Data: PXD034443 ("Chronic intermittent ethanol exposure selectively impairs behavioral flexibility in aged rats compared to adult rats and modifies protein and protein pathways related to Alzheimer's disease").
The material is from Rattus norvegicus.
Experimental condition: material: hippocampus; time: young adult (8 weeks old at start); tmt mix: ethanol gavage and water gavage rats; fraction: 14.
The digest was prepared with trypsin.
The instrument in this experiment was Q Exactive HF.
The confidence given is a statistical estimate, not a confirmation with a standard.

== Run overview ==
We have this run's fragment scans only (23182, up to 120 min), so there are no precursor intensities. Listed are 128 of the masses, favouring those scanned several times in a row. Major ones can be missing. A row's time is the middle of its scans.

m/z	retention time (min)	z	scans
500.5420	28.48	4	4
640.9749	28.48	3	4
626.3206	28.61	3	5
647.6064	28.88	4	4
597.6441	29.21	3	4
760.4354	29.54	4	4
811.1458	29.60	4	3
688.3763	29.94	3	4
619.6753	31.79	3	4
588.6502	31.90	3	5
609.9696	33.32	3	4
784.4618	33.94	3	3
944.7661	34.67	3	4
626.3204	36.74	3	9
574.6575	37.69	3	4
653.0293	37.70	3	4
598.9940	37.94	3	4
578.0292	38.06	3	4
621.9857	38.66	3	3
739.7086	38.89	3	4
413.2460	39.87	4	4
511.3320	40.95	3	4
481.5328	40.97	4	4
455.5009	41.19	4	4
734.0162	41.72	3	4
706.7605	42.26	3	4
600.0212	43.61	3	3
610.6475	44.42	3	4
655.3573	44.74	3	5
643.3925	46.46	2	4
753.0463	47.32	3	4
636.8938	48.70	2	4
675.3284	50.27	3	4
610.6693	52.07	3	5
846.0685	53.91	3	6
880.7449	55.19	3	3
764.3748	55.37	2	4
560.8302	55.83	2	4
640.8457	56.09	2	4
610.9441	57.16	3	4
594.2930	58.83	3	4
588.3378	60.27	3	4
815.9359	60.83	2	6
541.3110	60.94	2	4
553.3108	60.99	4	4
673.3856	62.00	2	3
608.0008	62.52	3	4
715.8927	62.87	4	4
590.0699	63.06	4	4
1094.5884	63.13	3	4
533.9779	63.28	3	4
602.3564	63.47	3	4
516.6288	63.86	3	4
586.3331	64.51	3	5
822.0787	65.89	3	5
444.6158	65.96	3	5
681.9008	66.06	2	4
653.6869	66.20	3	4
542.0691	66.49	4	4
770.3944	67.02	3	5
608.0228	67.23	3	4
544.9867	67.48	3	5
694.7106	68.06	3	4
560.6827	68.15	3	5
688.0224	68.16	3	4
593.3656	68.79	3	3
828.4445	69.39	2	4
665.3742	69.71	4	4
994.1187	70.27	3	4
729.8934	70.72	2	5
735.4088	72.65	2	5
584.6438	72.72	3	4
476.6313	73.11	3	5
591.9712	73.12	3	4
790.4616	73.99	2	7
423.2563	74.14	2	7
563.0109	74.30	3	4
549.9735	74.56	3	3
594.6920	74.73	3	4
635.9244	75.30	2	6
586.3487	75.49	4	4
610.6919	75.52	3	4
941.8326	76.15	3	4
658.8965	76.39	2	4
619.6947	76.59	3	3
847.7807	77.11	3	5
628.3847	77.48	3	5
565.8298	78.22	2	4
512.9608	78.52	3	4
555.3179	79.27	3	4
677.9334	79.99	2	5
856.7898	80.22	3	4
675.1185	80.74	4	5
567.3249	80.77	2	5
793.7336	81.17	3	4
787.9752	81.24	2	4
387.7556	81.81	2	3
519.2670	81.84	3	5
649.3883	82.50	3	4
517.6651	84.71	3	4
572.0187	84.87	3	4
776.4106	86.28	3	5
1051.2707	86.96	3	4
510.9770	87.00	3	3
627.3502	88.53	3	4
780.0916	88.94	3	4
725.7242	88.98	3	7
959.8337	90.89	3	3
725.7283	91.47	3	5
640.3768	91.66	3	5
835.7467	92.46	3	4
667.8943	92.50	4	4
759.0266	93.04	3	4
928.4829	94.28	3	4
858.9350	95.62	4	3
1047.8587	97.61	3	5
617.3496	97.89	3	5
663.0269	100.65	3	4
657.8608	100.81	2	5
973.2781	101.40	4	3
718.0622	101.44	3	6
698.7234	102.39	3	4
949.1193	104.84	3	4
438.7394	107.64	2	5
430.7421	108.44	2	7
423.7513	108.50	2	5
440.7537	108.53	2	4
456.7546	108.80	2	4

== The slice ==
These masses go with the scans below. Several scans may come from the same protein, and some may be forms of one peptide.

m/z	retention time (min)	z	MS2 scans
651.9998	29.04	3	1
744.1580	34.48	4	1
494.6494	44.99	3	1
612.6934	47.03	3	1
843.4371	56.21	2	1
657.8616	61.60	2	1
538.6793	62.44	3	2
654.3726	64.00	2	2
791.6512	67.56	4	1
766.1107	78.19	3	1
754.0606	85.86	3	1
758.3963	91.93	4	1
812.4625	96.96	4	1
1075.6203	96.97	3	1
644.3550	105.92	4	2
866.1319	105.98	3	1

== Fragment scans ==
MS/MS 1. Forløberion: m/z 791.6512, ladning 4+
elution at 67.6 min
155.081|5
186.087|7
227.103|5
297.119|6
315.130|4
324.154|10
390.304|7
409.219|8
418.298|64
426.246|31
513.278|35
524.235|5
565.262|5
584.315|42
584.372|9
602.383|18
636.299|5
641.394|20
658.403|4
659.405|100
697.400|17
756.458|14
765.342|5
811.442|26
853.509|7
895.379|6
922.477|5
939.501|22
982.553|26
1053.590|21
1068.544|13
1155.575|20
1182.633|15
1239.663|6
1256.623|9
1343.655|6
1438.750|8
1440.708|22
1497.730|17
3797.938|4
Ion assignments: {"y(4)": 426.246, "y(5)": 513.278, "y(6)": 584.315, "y(7)": 697.400, "y(8)": 811.442, "y(9)": 939.501, "y(10)": 1068.544, "y(11)": 1155.575, "y(12)": 1256.623, "y(13)": 1343.655, "y(14)": 1440.708, "y(15)": 1497.730, "b(1)": 418.298, "b(3)": 602.383, "b(4)": 659.405, "b(5)": 756.458, "b(6)": 853.509, "b(7)": 982.553, "b(8)": 1053.590, "b(9)": 1182.633, "b(10)": 1239.663, "b(12)": 1438.750, "y(4)-NH3": 409.219, "y(9)-NH3": 922.477, "b(3)-H2O": 584.372, "b(4)-H2O": 641.394, "a(1)": 390.304, "internal-GP": 155.081, "internal-GQ": 186.087, "internal-PE": 227.103, "internal-EGQ-H2O": 297.119, "internal-EGQ": 315.130, "internal-PPE": 324.154, "internal-PPEAE": 524.235, "internal-PSGPPE": 565.262}
Peptide: (tmtpro)-LPSGPPEAEGQADLGPSTSEQNLASPGPR
Probability correct: 99%
Other candidates: none
From: C2 calcium-dependent domain containing 4C (C2cd4c, A0ABK0LDH7)

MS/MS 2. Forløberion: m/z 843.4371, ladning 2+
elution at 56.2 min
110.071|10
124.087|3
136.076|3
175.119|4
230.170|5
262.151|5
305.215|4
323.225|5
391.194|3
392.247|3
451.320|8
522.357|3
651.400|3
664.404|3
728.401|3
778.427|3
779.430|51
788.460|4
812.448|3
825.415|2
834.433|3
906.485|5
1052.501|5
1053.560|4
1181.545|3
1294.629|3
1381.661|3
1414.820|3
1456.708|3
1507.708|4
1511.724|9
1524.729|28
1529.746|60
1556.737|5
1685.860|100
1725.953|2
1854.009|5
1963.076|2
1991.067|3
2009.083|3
Ion assignments: {"y(1)": 175.119, "y(2)": 262.151, "y(3)": 391.194, "y(9)": 1052.501, "y(10)": 1181.545, "y(11)": 1294.629, "b(1)": 392.247, "b(6)": 906.485, "b(7)": 1053.560, "p-H2O 2+": 834.433, "p": 1685.860, "tag ion": 305.215}
Peptide: (tmtpro)-SIESNAFIEESR
Probability correct: 90%
Other candidates: none
From: Sterile alpha motif domain containing 4B (Samd4b, A0A1W2Q6J6)

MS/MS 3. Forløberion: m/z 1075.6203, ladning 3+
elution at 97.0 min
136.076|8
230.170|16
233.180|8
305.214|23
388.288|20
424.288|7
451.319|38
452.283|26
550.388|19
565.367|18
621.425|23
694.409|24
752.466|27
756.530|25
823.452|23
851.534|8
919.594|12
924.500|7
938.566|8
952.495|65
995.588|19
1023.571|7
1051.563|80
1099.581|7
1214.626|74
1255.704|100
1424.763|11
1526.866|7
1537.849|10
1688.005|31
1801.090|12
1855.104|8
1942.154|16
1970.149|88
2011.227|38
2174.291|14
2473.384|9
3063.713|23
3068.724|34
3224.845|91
Ion assignments: {"y(1)": 451.319, "y(2)": 550.388, "y(3)": 621.425, "y(4)": 752.466, "y(5)": 851.534, "y(6)": 938.566, "y(7)": 995.588, "y(9)": 1255.704, "y(10)": 1688.005, "y(11)": 1801.090, "y(13)": 2011.227, "y(14)": 2174.291, "b(1)": 452.283, "b(2)": 565.367, "b(3)": 694.409, "b(4)": 823.452, "b(5)": 952.495, "b(6)": 1051.563, "b(7)": 1214.626, "b(9)": 1424.763, "b(10)": 1537.849, "b(11)": 1970.149, "b(16)": 2473.384, "a(1)": 424.288, "a(5)": 924.500, "a(6)": 1023.571, "a(11)": 1942.154, "p": 3224.845, "internal-PLLK(tmtpro)": 756.530, "immonium Y": 136.076, "tag ion": 305.214}
Peptide: (tmtpro)-FLEEEVYPLLK(tmtpro)PYGSVMAVK(tmtpro)
Probability correct: 99%
Other candidates: none
From: Adenylosuccinate lyase (Adsl, A6HSY1)

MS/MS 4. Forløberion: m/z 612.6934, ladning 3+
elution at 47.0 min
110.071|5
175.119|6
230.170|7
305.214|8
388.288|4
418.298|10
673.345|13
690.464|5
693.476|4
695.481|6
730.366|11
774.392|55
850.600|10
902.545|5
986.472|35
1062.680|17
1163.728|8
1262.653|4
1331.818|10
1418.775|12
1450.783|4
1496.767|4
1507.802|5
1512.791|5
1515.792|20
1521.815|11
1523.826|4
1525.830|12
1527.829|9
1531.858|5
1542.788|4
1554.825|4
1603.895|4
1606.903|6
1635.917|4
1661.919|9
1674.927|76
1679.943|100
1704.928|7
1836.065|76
Ion assignments: {"y(1)": 175.119, "y(6)": 673.345, "y(7)": 774.392, "y(9)": 986.472, "y(10)": 1418.775, "b(1)": 418.298, "b(2)": 850.600, "b(4)": 1062.680, "b(5)": 1163.728, "b(7)": 1331.818, "p": 1836.065, "tag ion": 305.214}
Peptide: (tmtpro)-LK(tmtpro)PDTPALC(cam)GR
Probability correct: 99%
Other candidates: none
From: Zinc finger FYVE domain-containing protein (Zfyve9, A6JYW0)

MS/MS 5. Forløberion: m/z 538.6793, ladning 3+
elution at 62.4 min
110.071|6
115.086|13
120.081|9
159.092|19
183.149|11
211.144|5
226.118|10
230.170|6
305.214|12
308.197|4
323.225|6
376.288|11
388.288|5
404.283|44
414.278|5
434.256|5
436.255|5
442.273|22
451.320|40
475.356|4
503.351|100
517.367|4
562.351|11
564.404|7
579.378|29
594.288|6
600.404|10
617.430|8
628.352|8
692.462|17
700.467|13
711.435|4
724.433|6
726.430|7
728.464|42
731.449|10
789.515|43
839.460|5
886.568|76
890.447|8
Ion assignments: {"y(1)": 451.320, "y(2)": 579.378, "y(3)": 692.462, "y(4)": 789.515, "y(5)": 886.568, "b(1)": 404.283, "b(2)": 503.351, "b(3)": 600.404, "b(4)": 728.464, "y(2)-NH3": 562.351, "b(4)-NH3": 711.435, "a(1)": 376.288, "a(2)": 475.356, "a(4)": 700.467, "internal-PL-CO": 183.149, "internal-PL": 211.144, "internal-PQ": 226.118, "internal-PPL": 308.197, "internal-QPPL": 436.255, "tag ion": 305.214}
Peptide: (tmtpro)-VVPQPPLQK(tmtpro)
Probability correct: 99%
Other candidates: none
From: SEC24 homolog B, COPII coat complex component (Sec24b, A0ABK0LR69)

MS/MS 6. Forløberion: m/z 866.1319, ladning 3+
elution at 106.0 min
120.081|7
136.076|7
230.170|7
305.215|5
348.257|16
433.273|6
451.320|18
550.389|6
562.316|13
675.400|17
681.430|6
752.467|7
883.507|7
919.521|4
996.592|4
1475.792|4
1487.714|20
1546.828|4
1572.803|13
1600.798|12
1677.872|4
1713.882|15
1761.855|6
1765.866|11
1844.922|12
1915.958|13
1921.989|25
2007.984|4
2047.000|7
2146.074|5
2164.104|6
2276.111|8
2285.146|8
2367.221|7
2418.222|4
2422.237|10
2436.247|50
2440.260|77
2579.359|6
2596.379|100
Ion assignments: {"y(1)": 451.320, "y(2)": 550.389, "y(3)": 681.430, "y(4)": 752.467, "y(5)": 883.507, "y(6)": 996.592, "y(10)": 1475.792, "y(11)": 1546.828, "y(12)": 1677.872, "y(14)": 1921.989, "y(16)": 2164.104, "b(1)": 433.273, "b(2)": 562.316, "b(3)": 675.400, "b(5)": 919.521, "b(10)": 1487.714, "b(11)": 1600.798, "b(12)": 1713.882, "b(13)": 1844.922, "b(14)": 1915.958, "b(15)": 2047.000, "b(16)": 2146.074, "a(11)": 1572.803, "p": 2596.379, "immonium F": 120.081, "tag ion": 305.215}
Peptide: (tmtpro)-QELPFMATENIIMAMVK(tmtpro) plus a sodium ion in place of a proton (+21.982 Da), site not determined
Probability correct: 90%
Other candidates: none
From: Adenylosuccinate lyase (Adsl, A6HSY1)

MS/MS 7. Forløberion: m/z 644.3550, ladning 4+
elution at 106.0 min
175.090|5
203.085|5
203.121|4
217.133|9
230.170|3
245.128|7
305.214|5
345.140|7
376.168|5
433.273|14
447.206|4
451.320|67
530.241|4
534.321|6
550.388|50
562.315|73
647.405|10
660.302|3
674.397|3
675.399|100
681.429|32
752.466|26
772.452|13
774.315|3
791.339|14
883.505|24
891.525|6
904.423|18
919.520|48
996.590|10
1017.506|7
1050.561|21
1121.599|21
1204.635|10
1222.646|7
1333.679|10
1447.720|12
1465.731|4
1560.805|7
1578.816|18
Against scan 6, the neutral mass is about 21.98 Da lighter. The peaks in common include scan 6's b(3), b(5), y(1), y(2), y(3), y(4), y(5) and y(6). Moved by the same mass: that scan's b(10) to 1465.731, b(11) to 1578.816.
Ion assignments: {"y(1)": 451.320, "y(2)": 550.388, "y(3)": 681.429, "y(4)": 752.466, "y(5)": 883.505, "y(6)": 996.590, "b(1)": 433.273, "b(2)": 562.315, "b(3)": 675.399, "b(4)": 772.452, "b(5)": 919.520, "b(6)": 1050.561, "b(7)": 1121.599, "b(8)": 1222.646, "b(10)": 1465.731, "b(11)": 1578.816, "b(8)-H2O": 1204.635, "b(9)-H2O": 1333.679, "b(10)-H2O": 1447.720, "b(11)-H2O": 1560.805, "a(2)": 534.321, "a(3)": 647.405, "a(5)": 891.525, "internal-MA-CO": 175.090, "internal-MA": 203.085, "internal-PF-CO": 217.133, "internal-PF": 245.128, "internal-TEN": 345.140, "internal-PFM": 376.168, "internal-PFMA": 447.206, "tag ion": 305.214}
Peptide: (tmtpro)-QELPFMATENIIMAMVK(tmtpro)
Probability correct: 99%
Other candidates: none
From: Adenylosuccinate lyase (Adsl, A6HSY1)

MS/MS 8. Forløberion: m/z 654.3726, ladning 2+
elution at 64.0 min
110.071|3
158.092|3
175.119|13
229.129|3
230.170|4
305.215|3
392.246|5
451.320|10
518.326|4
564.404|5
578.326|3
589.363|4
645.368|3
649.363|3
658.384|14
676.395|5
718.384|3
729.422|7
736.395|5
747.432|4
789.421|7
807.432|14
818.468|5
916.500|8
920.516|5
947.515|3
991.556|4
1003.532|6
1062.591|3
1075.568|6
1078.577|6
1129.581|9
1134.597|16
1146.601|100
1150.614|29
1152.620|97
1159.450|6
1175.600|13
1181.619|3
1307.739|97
Ion assignments: {"y(1)": 175.119, "y(9)": 916.500, "b(1)": 392.246, "b(2)": 578.326, "b(3)": 649.363, "b(4)": 736.395, "b(5)": 807.432, "b(6)": 920.516, "b(7)": 991.556, "b(8)": 1062.591, "y(1)-NH3": 158.092, "y(2)-NH3": 229.129, "b(4)-H2O": 718.384, "b(5)-H2O": 789.421, "p-H2O 2+": 645.368, "p": 1307.739, "tag ion": 305.215}
Peptide: (tmtpro)-SWASALAAAR
Probability correct: 99%
Other candidates: none
From: Growth differentiation factor 1 (Cers1, Q1HL14)

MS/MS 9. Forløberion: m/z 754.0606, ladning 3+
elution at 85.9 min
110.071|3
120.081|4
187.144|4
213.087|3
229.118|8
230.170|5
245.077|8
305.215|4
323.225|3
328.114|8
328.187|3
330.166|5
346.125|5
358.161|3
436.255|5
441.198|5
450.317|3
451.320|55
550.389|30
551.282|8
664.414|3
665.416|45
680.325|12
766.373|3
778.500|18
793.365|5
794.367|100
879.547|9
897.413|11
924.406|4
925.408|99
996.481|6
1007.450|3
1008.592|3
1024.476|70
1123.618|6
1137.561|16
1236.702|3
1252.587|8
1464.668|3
Ion assignments: {"y(1)": 451.320, "y(2)": 550.389, "y(3)": 665.416, "y(4)": 778.500, "y(5)": 879.547, "y(6)": 1008.592, "y(7)": 1123.618, "y(8)": 1236.702, "b(1)": 436.255, "b(2)": 551.282, "b(3)": 680.325, "b(4)": 794.367, "b(5)": 925.408, "b(6)": 1024.476, "b(7)": 1137.561, "b(8)": 1252.587, "b(6)-NH3": 1007.450, "b(10)-H2O": 1464.668, "a(4)": 766.373, "a(5)": 897.413, "a(6)": 996.481, "internal-ID": 229.118, "internal-DE": 245.077, "internal-DET-H2O": 328.114, "internal-VID": 328.187, "internal-TLD": 330.166, "internal-DET": 346.125, "internal-IDE": 358.161, "tag ion": 305.215}
Peptide: (tmtpro)-MDENMVIDETLDVK(tmtpro)
Probability correct: 99%
Other candidates: none
From: Amyloid beta precursor like protein 2 (Aplp2, P15943)

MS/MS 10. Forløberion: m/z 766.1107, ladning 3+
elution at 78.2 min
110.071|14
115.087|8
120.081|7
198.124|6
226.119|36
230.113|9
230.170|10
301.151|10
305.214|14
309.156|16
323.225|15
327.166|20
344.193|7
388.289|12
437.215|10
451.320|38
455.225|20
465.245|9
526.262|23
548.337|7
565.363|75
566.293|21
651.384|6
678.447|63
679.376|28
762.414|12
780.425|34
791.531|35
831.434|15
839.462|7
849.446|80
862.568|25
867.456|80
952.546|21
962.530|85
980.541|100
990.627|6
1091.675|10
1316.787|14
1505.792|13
Ion assignments: {"y(1)": 451.320, "y(2)": 565.363, "y(3)": 678.447, "y(4)": 791.531, "y(5)": 862.568, "y(6)": 990.627, "y(7)": 1091.675, "y(9)": 1316.787, "b(1)": 465.245, "b(2)": 566.293, "b(3)": 679.376, "b(4)": 780.425, "b(5)": 867.456, "b(6)": 980.541, "b(11)": 1505.792, "y(2)-NH3": 548.337, "b(4)-H2O": 762.414, "b(5)-H2O": 849.446, "b(6)-H2O": 962.530, "a(3)": 651.384, "a(5)": 839.462, "a(6)": 952.546, "internal-PQ-CO": 198.124, "internal-PQ": 226.119, "internal-QT": 230.113, "internal-TQA": 301.151, "internal-PQT-H2O": 309.156, "internal-PQT": 327.166, "internal-PQTQ": 455.225, "internal-PQTQA": 526.262, "tag ion": 305.214}
Peptide: (tmtpro)-C(cam)TLTSIPQTQALLNK(tmtpro)
Probability correct: 99%
Other candidates: none
From: SEC24 homolog B, COPII coat complex component (Sec24b, A0ABK0LR69)

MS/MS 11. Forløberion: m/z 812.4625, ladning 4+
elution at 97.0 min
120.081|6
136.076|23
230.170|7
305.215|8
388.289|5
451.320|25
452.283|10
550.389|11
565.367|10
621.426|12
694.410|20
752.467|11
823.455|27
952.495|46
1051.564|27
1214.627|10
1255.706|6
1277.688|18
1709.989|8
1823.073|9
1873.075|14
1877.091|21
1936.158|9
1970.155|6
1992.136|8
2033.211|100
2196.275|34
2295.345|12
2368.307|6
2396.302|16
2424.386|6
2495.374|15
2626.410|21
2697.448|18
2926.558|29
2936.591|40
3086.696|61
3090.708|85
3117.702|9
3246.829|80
Ion assignments: no ion series assigned
Peptide: unknown

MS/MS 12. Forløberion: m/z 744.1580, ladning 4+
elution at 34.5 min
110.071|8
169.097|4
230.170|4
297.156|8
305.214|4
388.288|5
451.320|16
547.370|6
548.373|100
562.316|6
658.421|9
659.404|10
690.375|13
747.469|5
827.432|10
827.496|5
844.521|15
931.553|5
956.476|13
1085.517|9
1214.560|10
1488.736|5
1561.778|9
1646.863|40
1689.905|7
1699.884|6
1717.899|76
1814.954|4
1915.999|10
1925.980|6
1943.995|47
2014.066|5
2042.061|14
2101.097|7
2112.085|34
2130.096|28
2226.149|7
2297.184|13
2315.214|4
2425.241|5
Ion assignments: {"y(1)": 451.320, "y(2)": 548.373, "y(4)": 747.469, "y(5)": 844.521, "y(6)": 931.553, "b(2)": 562.316, "b(3)": 690.375, "b(4)": 827.432, "b(5)": 956.476, "b(6)": 1085.517, "b(7)": 1214.560, "b(8)": 1646.863, "b(9)": 1717.899, "b(10)": 1814.954, "b(11)": 1943.995, "b(13)": 2130.096, "y(3)-H2O": 658.421, "y(3)-NH3": 659.404, "y(5)-NH3": 827.496, "b(9)-H2O": 1699.884, "b(11)-H2O": 1925.980, "b(13)-H2O": 2112.085, "a(9)": 1689.905, "a(11)": 1915.999, "internal-AP": 169.097, "internal-PAQ": 297.156, "immonium H": 110.071, "tag ion": 305.214}
Peptide: (tmtpro)-QEQHEEEK(tmtpro)APEVSPAQPK(tmtpro)
Probability correct: 99%
Other candidates: none
From: Proline-rich coiled-coil 2C (Prrc2c, A0ABK0LXS5)

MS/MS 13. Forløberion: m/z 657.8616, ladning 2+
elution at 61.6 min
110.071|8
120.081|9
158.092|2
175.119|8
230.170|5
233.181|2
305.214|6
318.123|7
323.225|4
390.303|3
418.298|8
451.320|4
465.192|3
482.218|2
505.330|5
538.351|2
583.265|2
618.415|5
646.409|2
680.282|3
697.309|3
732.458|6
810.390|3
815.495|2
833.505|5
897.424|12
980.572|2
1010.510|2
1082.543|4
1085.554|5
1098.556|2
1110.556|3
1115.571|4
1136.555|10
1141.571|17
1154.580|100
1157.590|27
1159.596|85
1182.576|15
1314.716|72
Ion assignments: {"y(1)": 175.119, "y(3)": 482.218, "y(4)": 583.265, "y(5)": 697.309, "y(6)": 810.390, "y(7)": 897.424, "b(1)": 418.298, "b(2)": 505.330, "b(3)": 618.415, "b(4)": 732.458, "b(5)": 833.505, "b(6)": 980.572, "y(1)-NH3": 158.092, "y(2)-NH3": 318.123, "y(3)-NH3": 465.192, "y(5)-NH3": 680.282, "b(5)-H2O": 815.495, "a(1)": 390.303, "p": 1314.716, "immonium F": 120.081, "tag ion": 305.214}
Peptide: (tmtpro)-ISINTFC(cam)R
Probability correct: 99%
Other candidates: none
From: Guanylate cyclase soluble subunit alpha-2 (Gucy1a2, Q9WVI4)

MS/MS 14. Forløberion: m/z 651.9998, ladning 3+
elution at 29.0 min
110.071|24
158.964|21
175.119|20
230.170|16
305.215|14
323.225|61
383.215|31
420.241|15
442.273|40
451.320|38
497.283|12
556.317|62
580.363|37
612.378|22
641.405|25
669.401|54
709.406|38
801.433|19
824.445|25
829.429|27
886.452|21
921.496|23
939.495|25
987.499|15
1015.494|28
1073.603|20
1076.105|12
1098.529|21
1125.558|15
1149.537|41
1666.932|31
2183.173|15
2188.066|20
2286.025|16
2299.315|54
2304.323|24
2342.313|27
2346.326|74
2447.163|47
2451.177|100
Ion assignments: {"y(1)": 451.320, "y(2)": 580.363, "y(3)": 709.406, "y(5)": 939.495, "y(7)": 1125.558, "b(1)": 442.273, "b(2)": 556.317, "b(3)": 669.401, "b(4)": 829.429, "b(5)": 886.452, "b(6)": 1015.494, "b(7)-H2O": 1098.529, "a(3)": 641.405, "a(4)": 801.433, "a(6)": 987.499, "immonium H": 110.071, "tag ion": 305.215}
Peptide: (tmtpro)-HNLC(cam)GETEEEK(tmtpro)
Probability correct: 99%
Other candidates: none
From: Glutathione S-transferase Mu 4 (Gstm4, Q5BK56)

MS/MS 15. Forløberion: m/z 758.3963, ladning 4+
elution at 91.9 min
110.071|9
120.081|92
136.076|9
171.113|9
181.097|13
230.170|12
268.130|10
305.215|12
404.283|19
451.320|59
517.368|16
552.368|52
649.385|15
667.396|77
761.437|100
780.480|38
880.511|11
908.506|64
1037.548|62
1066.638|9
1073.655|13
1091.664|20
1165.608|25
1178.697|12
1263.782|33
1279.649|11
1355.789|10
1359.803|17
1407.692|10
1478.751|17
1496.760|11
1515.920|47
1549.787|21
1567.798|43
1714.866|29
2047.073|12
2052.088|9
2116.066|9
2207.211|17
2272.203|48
Ion assignments: {"y(1)": 451.320, "y(2)": 552.368, "y(3)": 667.396, "y(4)": 780.480, "y(7)": 1091.664, "y(8)": 1178.697, "b(1)": 404.283, "b(2)": 517.368, "b(4)": 761.437, "b(5)": 908.506, "b(6)": 1037.548, "b(7)": 1165.608, "b(8)": 1279.649, "y(3)-H2O": 649.385, "y(7)-H2O": 1073.655, "a(5)": 880.511, "immonium F": 120.081, "tag ion": 305.215}
Peptide: (tmtpro)-VLDEFEQNEDETVSPTLLDTK(tmtpro)
Probability correct: 99%
Other candidates: none
From: Zinc finger FYVE domain-containing protein (Zfyve9, A6JYW0)

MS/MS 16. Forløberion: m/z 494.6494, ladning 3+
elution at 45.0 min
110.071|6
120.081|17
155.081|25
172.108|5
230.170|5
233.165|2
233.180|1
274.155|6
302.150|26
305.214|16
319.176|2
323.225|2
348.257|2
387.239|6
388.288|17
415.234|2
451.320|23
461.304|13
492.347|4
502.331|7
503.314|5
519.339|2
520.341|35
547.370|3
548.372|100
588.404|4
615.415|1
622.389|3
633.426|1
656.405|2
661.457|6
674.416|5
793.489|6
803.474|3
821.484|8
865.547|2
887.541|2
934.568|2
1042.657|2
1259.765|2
Ion assignments: {"y(1)": 451.320, "y(2)": 548.372, "y(3)": 661.457, "y(5)": 865.547, "b(2)": 520.341, "b(4)": 674.416, "b(5)": 821.484, "b(6)": 934.568, "b(2)-H2O": 502.331, "b(2)-NH3": 503.314, "b(4)-H2O": 656.405, "b(5)-H2O": 803.474, "a(2)": 492.347, "a(5)": 793.489, "internal-PG": 155.081, "internal-PGF": 302.150, "internal-PGFL": 415.234, "immonium F": 120.081, "tag ion": 305.214}
Peptide: SK(tmtpro)PGFLPK(tmtpro)
Probability correct: 99%
Other candidates: none
From: Proline-rich coiled-coil 2C (Prrc2c, A0ABK0LXS5)

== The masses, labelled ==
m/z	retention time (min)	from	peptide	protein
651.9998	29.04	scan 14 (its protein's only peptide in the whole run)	(tmtpro)-HNLC(cam)GETEEEK(tmtpro)	Gstm4 (rests on one peptide)
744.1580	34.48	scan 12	(tmtpro)-QEQHEEEK(tmtpro)APEVSPAQPK(tmtpro)	Prrc2c
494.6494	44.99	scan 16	SK(tmtpro)PGFLPK(tmtpro)	Prrc2c
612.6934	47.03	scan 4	(tmtpro)-LK(tmtpro)PDTPALC(cam)GR	Zfyve9
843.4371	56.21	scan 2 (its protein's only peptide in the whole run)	(tmtpro)-SIESNAFIEESR	Samd4b (rests on one peptide)
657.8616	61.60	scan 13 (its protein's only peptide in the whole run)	(tmtpro)-ISINTFC(cam)R	Gucy1a2 (rests on one peptide)
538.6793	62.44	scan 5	(tmtpro)-VVPQPPLQK(tmtpro)	Sec24b
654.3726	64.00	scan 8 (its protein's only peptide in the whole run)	(tmtpro)-SWASALAAAR	Cers1 (rests on one peptide)
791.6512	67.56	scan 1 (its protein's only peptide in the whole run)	(tmtpro)-LPSGPPEAEGQADLGPSTSEQNLASPGPR	C2cd4c (rests on one peptide)
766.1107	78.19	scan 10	(tmtpro)-C(cam)TLTSIPQTQALLNK(tmtpro)	Sec24b
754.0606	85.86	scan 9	(tmtpro)-MDENMVIDETLDVK(tmtpro)	Aplp2
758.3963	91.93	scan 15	(tmtpro)-VLDEFEQNEDETVSPTLLDTK(tmtpro)	Zfyve9
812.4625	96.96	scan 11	no label	-
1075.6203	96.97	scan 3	(tmtpro)-FLEEEVYPLLK(tmtpro)PYGSVMAVK(tmtpro)	Adsl
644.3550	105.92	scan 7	(tmtpro)-QELPFMATENIIMAMVK(tmtpro)	Adsl
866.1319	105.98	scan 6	(tmtpro)-QELPFMATENIIMAMVK(tmtpro) and a sodium ion in place of a proton (+21.982 Da), position not fixed by the fragments	Adsl

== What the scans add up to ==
- Scans 3, 6 and 7: 2 peptides of Adenylosuccinate lyase (Adsl, A6HSY1). These scans cover residues 375-391 and 460-479 of its 484 residues.
- Scans 4 and 15: 2 peptides of Zinc finger FYVE domain-containing protein (Zfyve9, A6JYW0). These scans cover residues 15-35 and 338-348 of its 1398 residues.
- Scans 5 and 10: 2 peptides of SEC24 homolog B, COPII coat complex component (Sec24b, A0ABK0LR69). These scans cover residues 578-592 and 1155-1163 of its 1284 residues.
- Scans 12 and 16: 2 peptides of Proline-rich coiled-coil 2C (Prrc2c, A0ABK0LXS5). These scans cover residues 88-105 and 1316-1323 of its 2864 residues.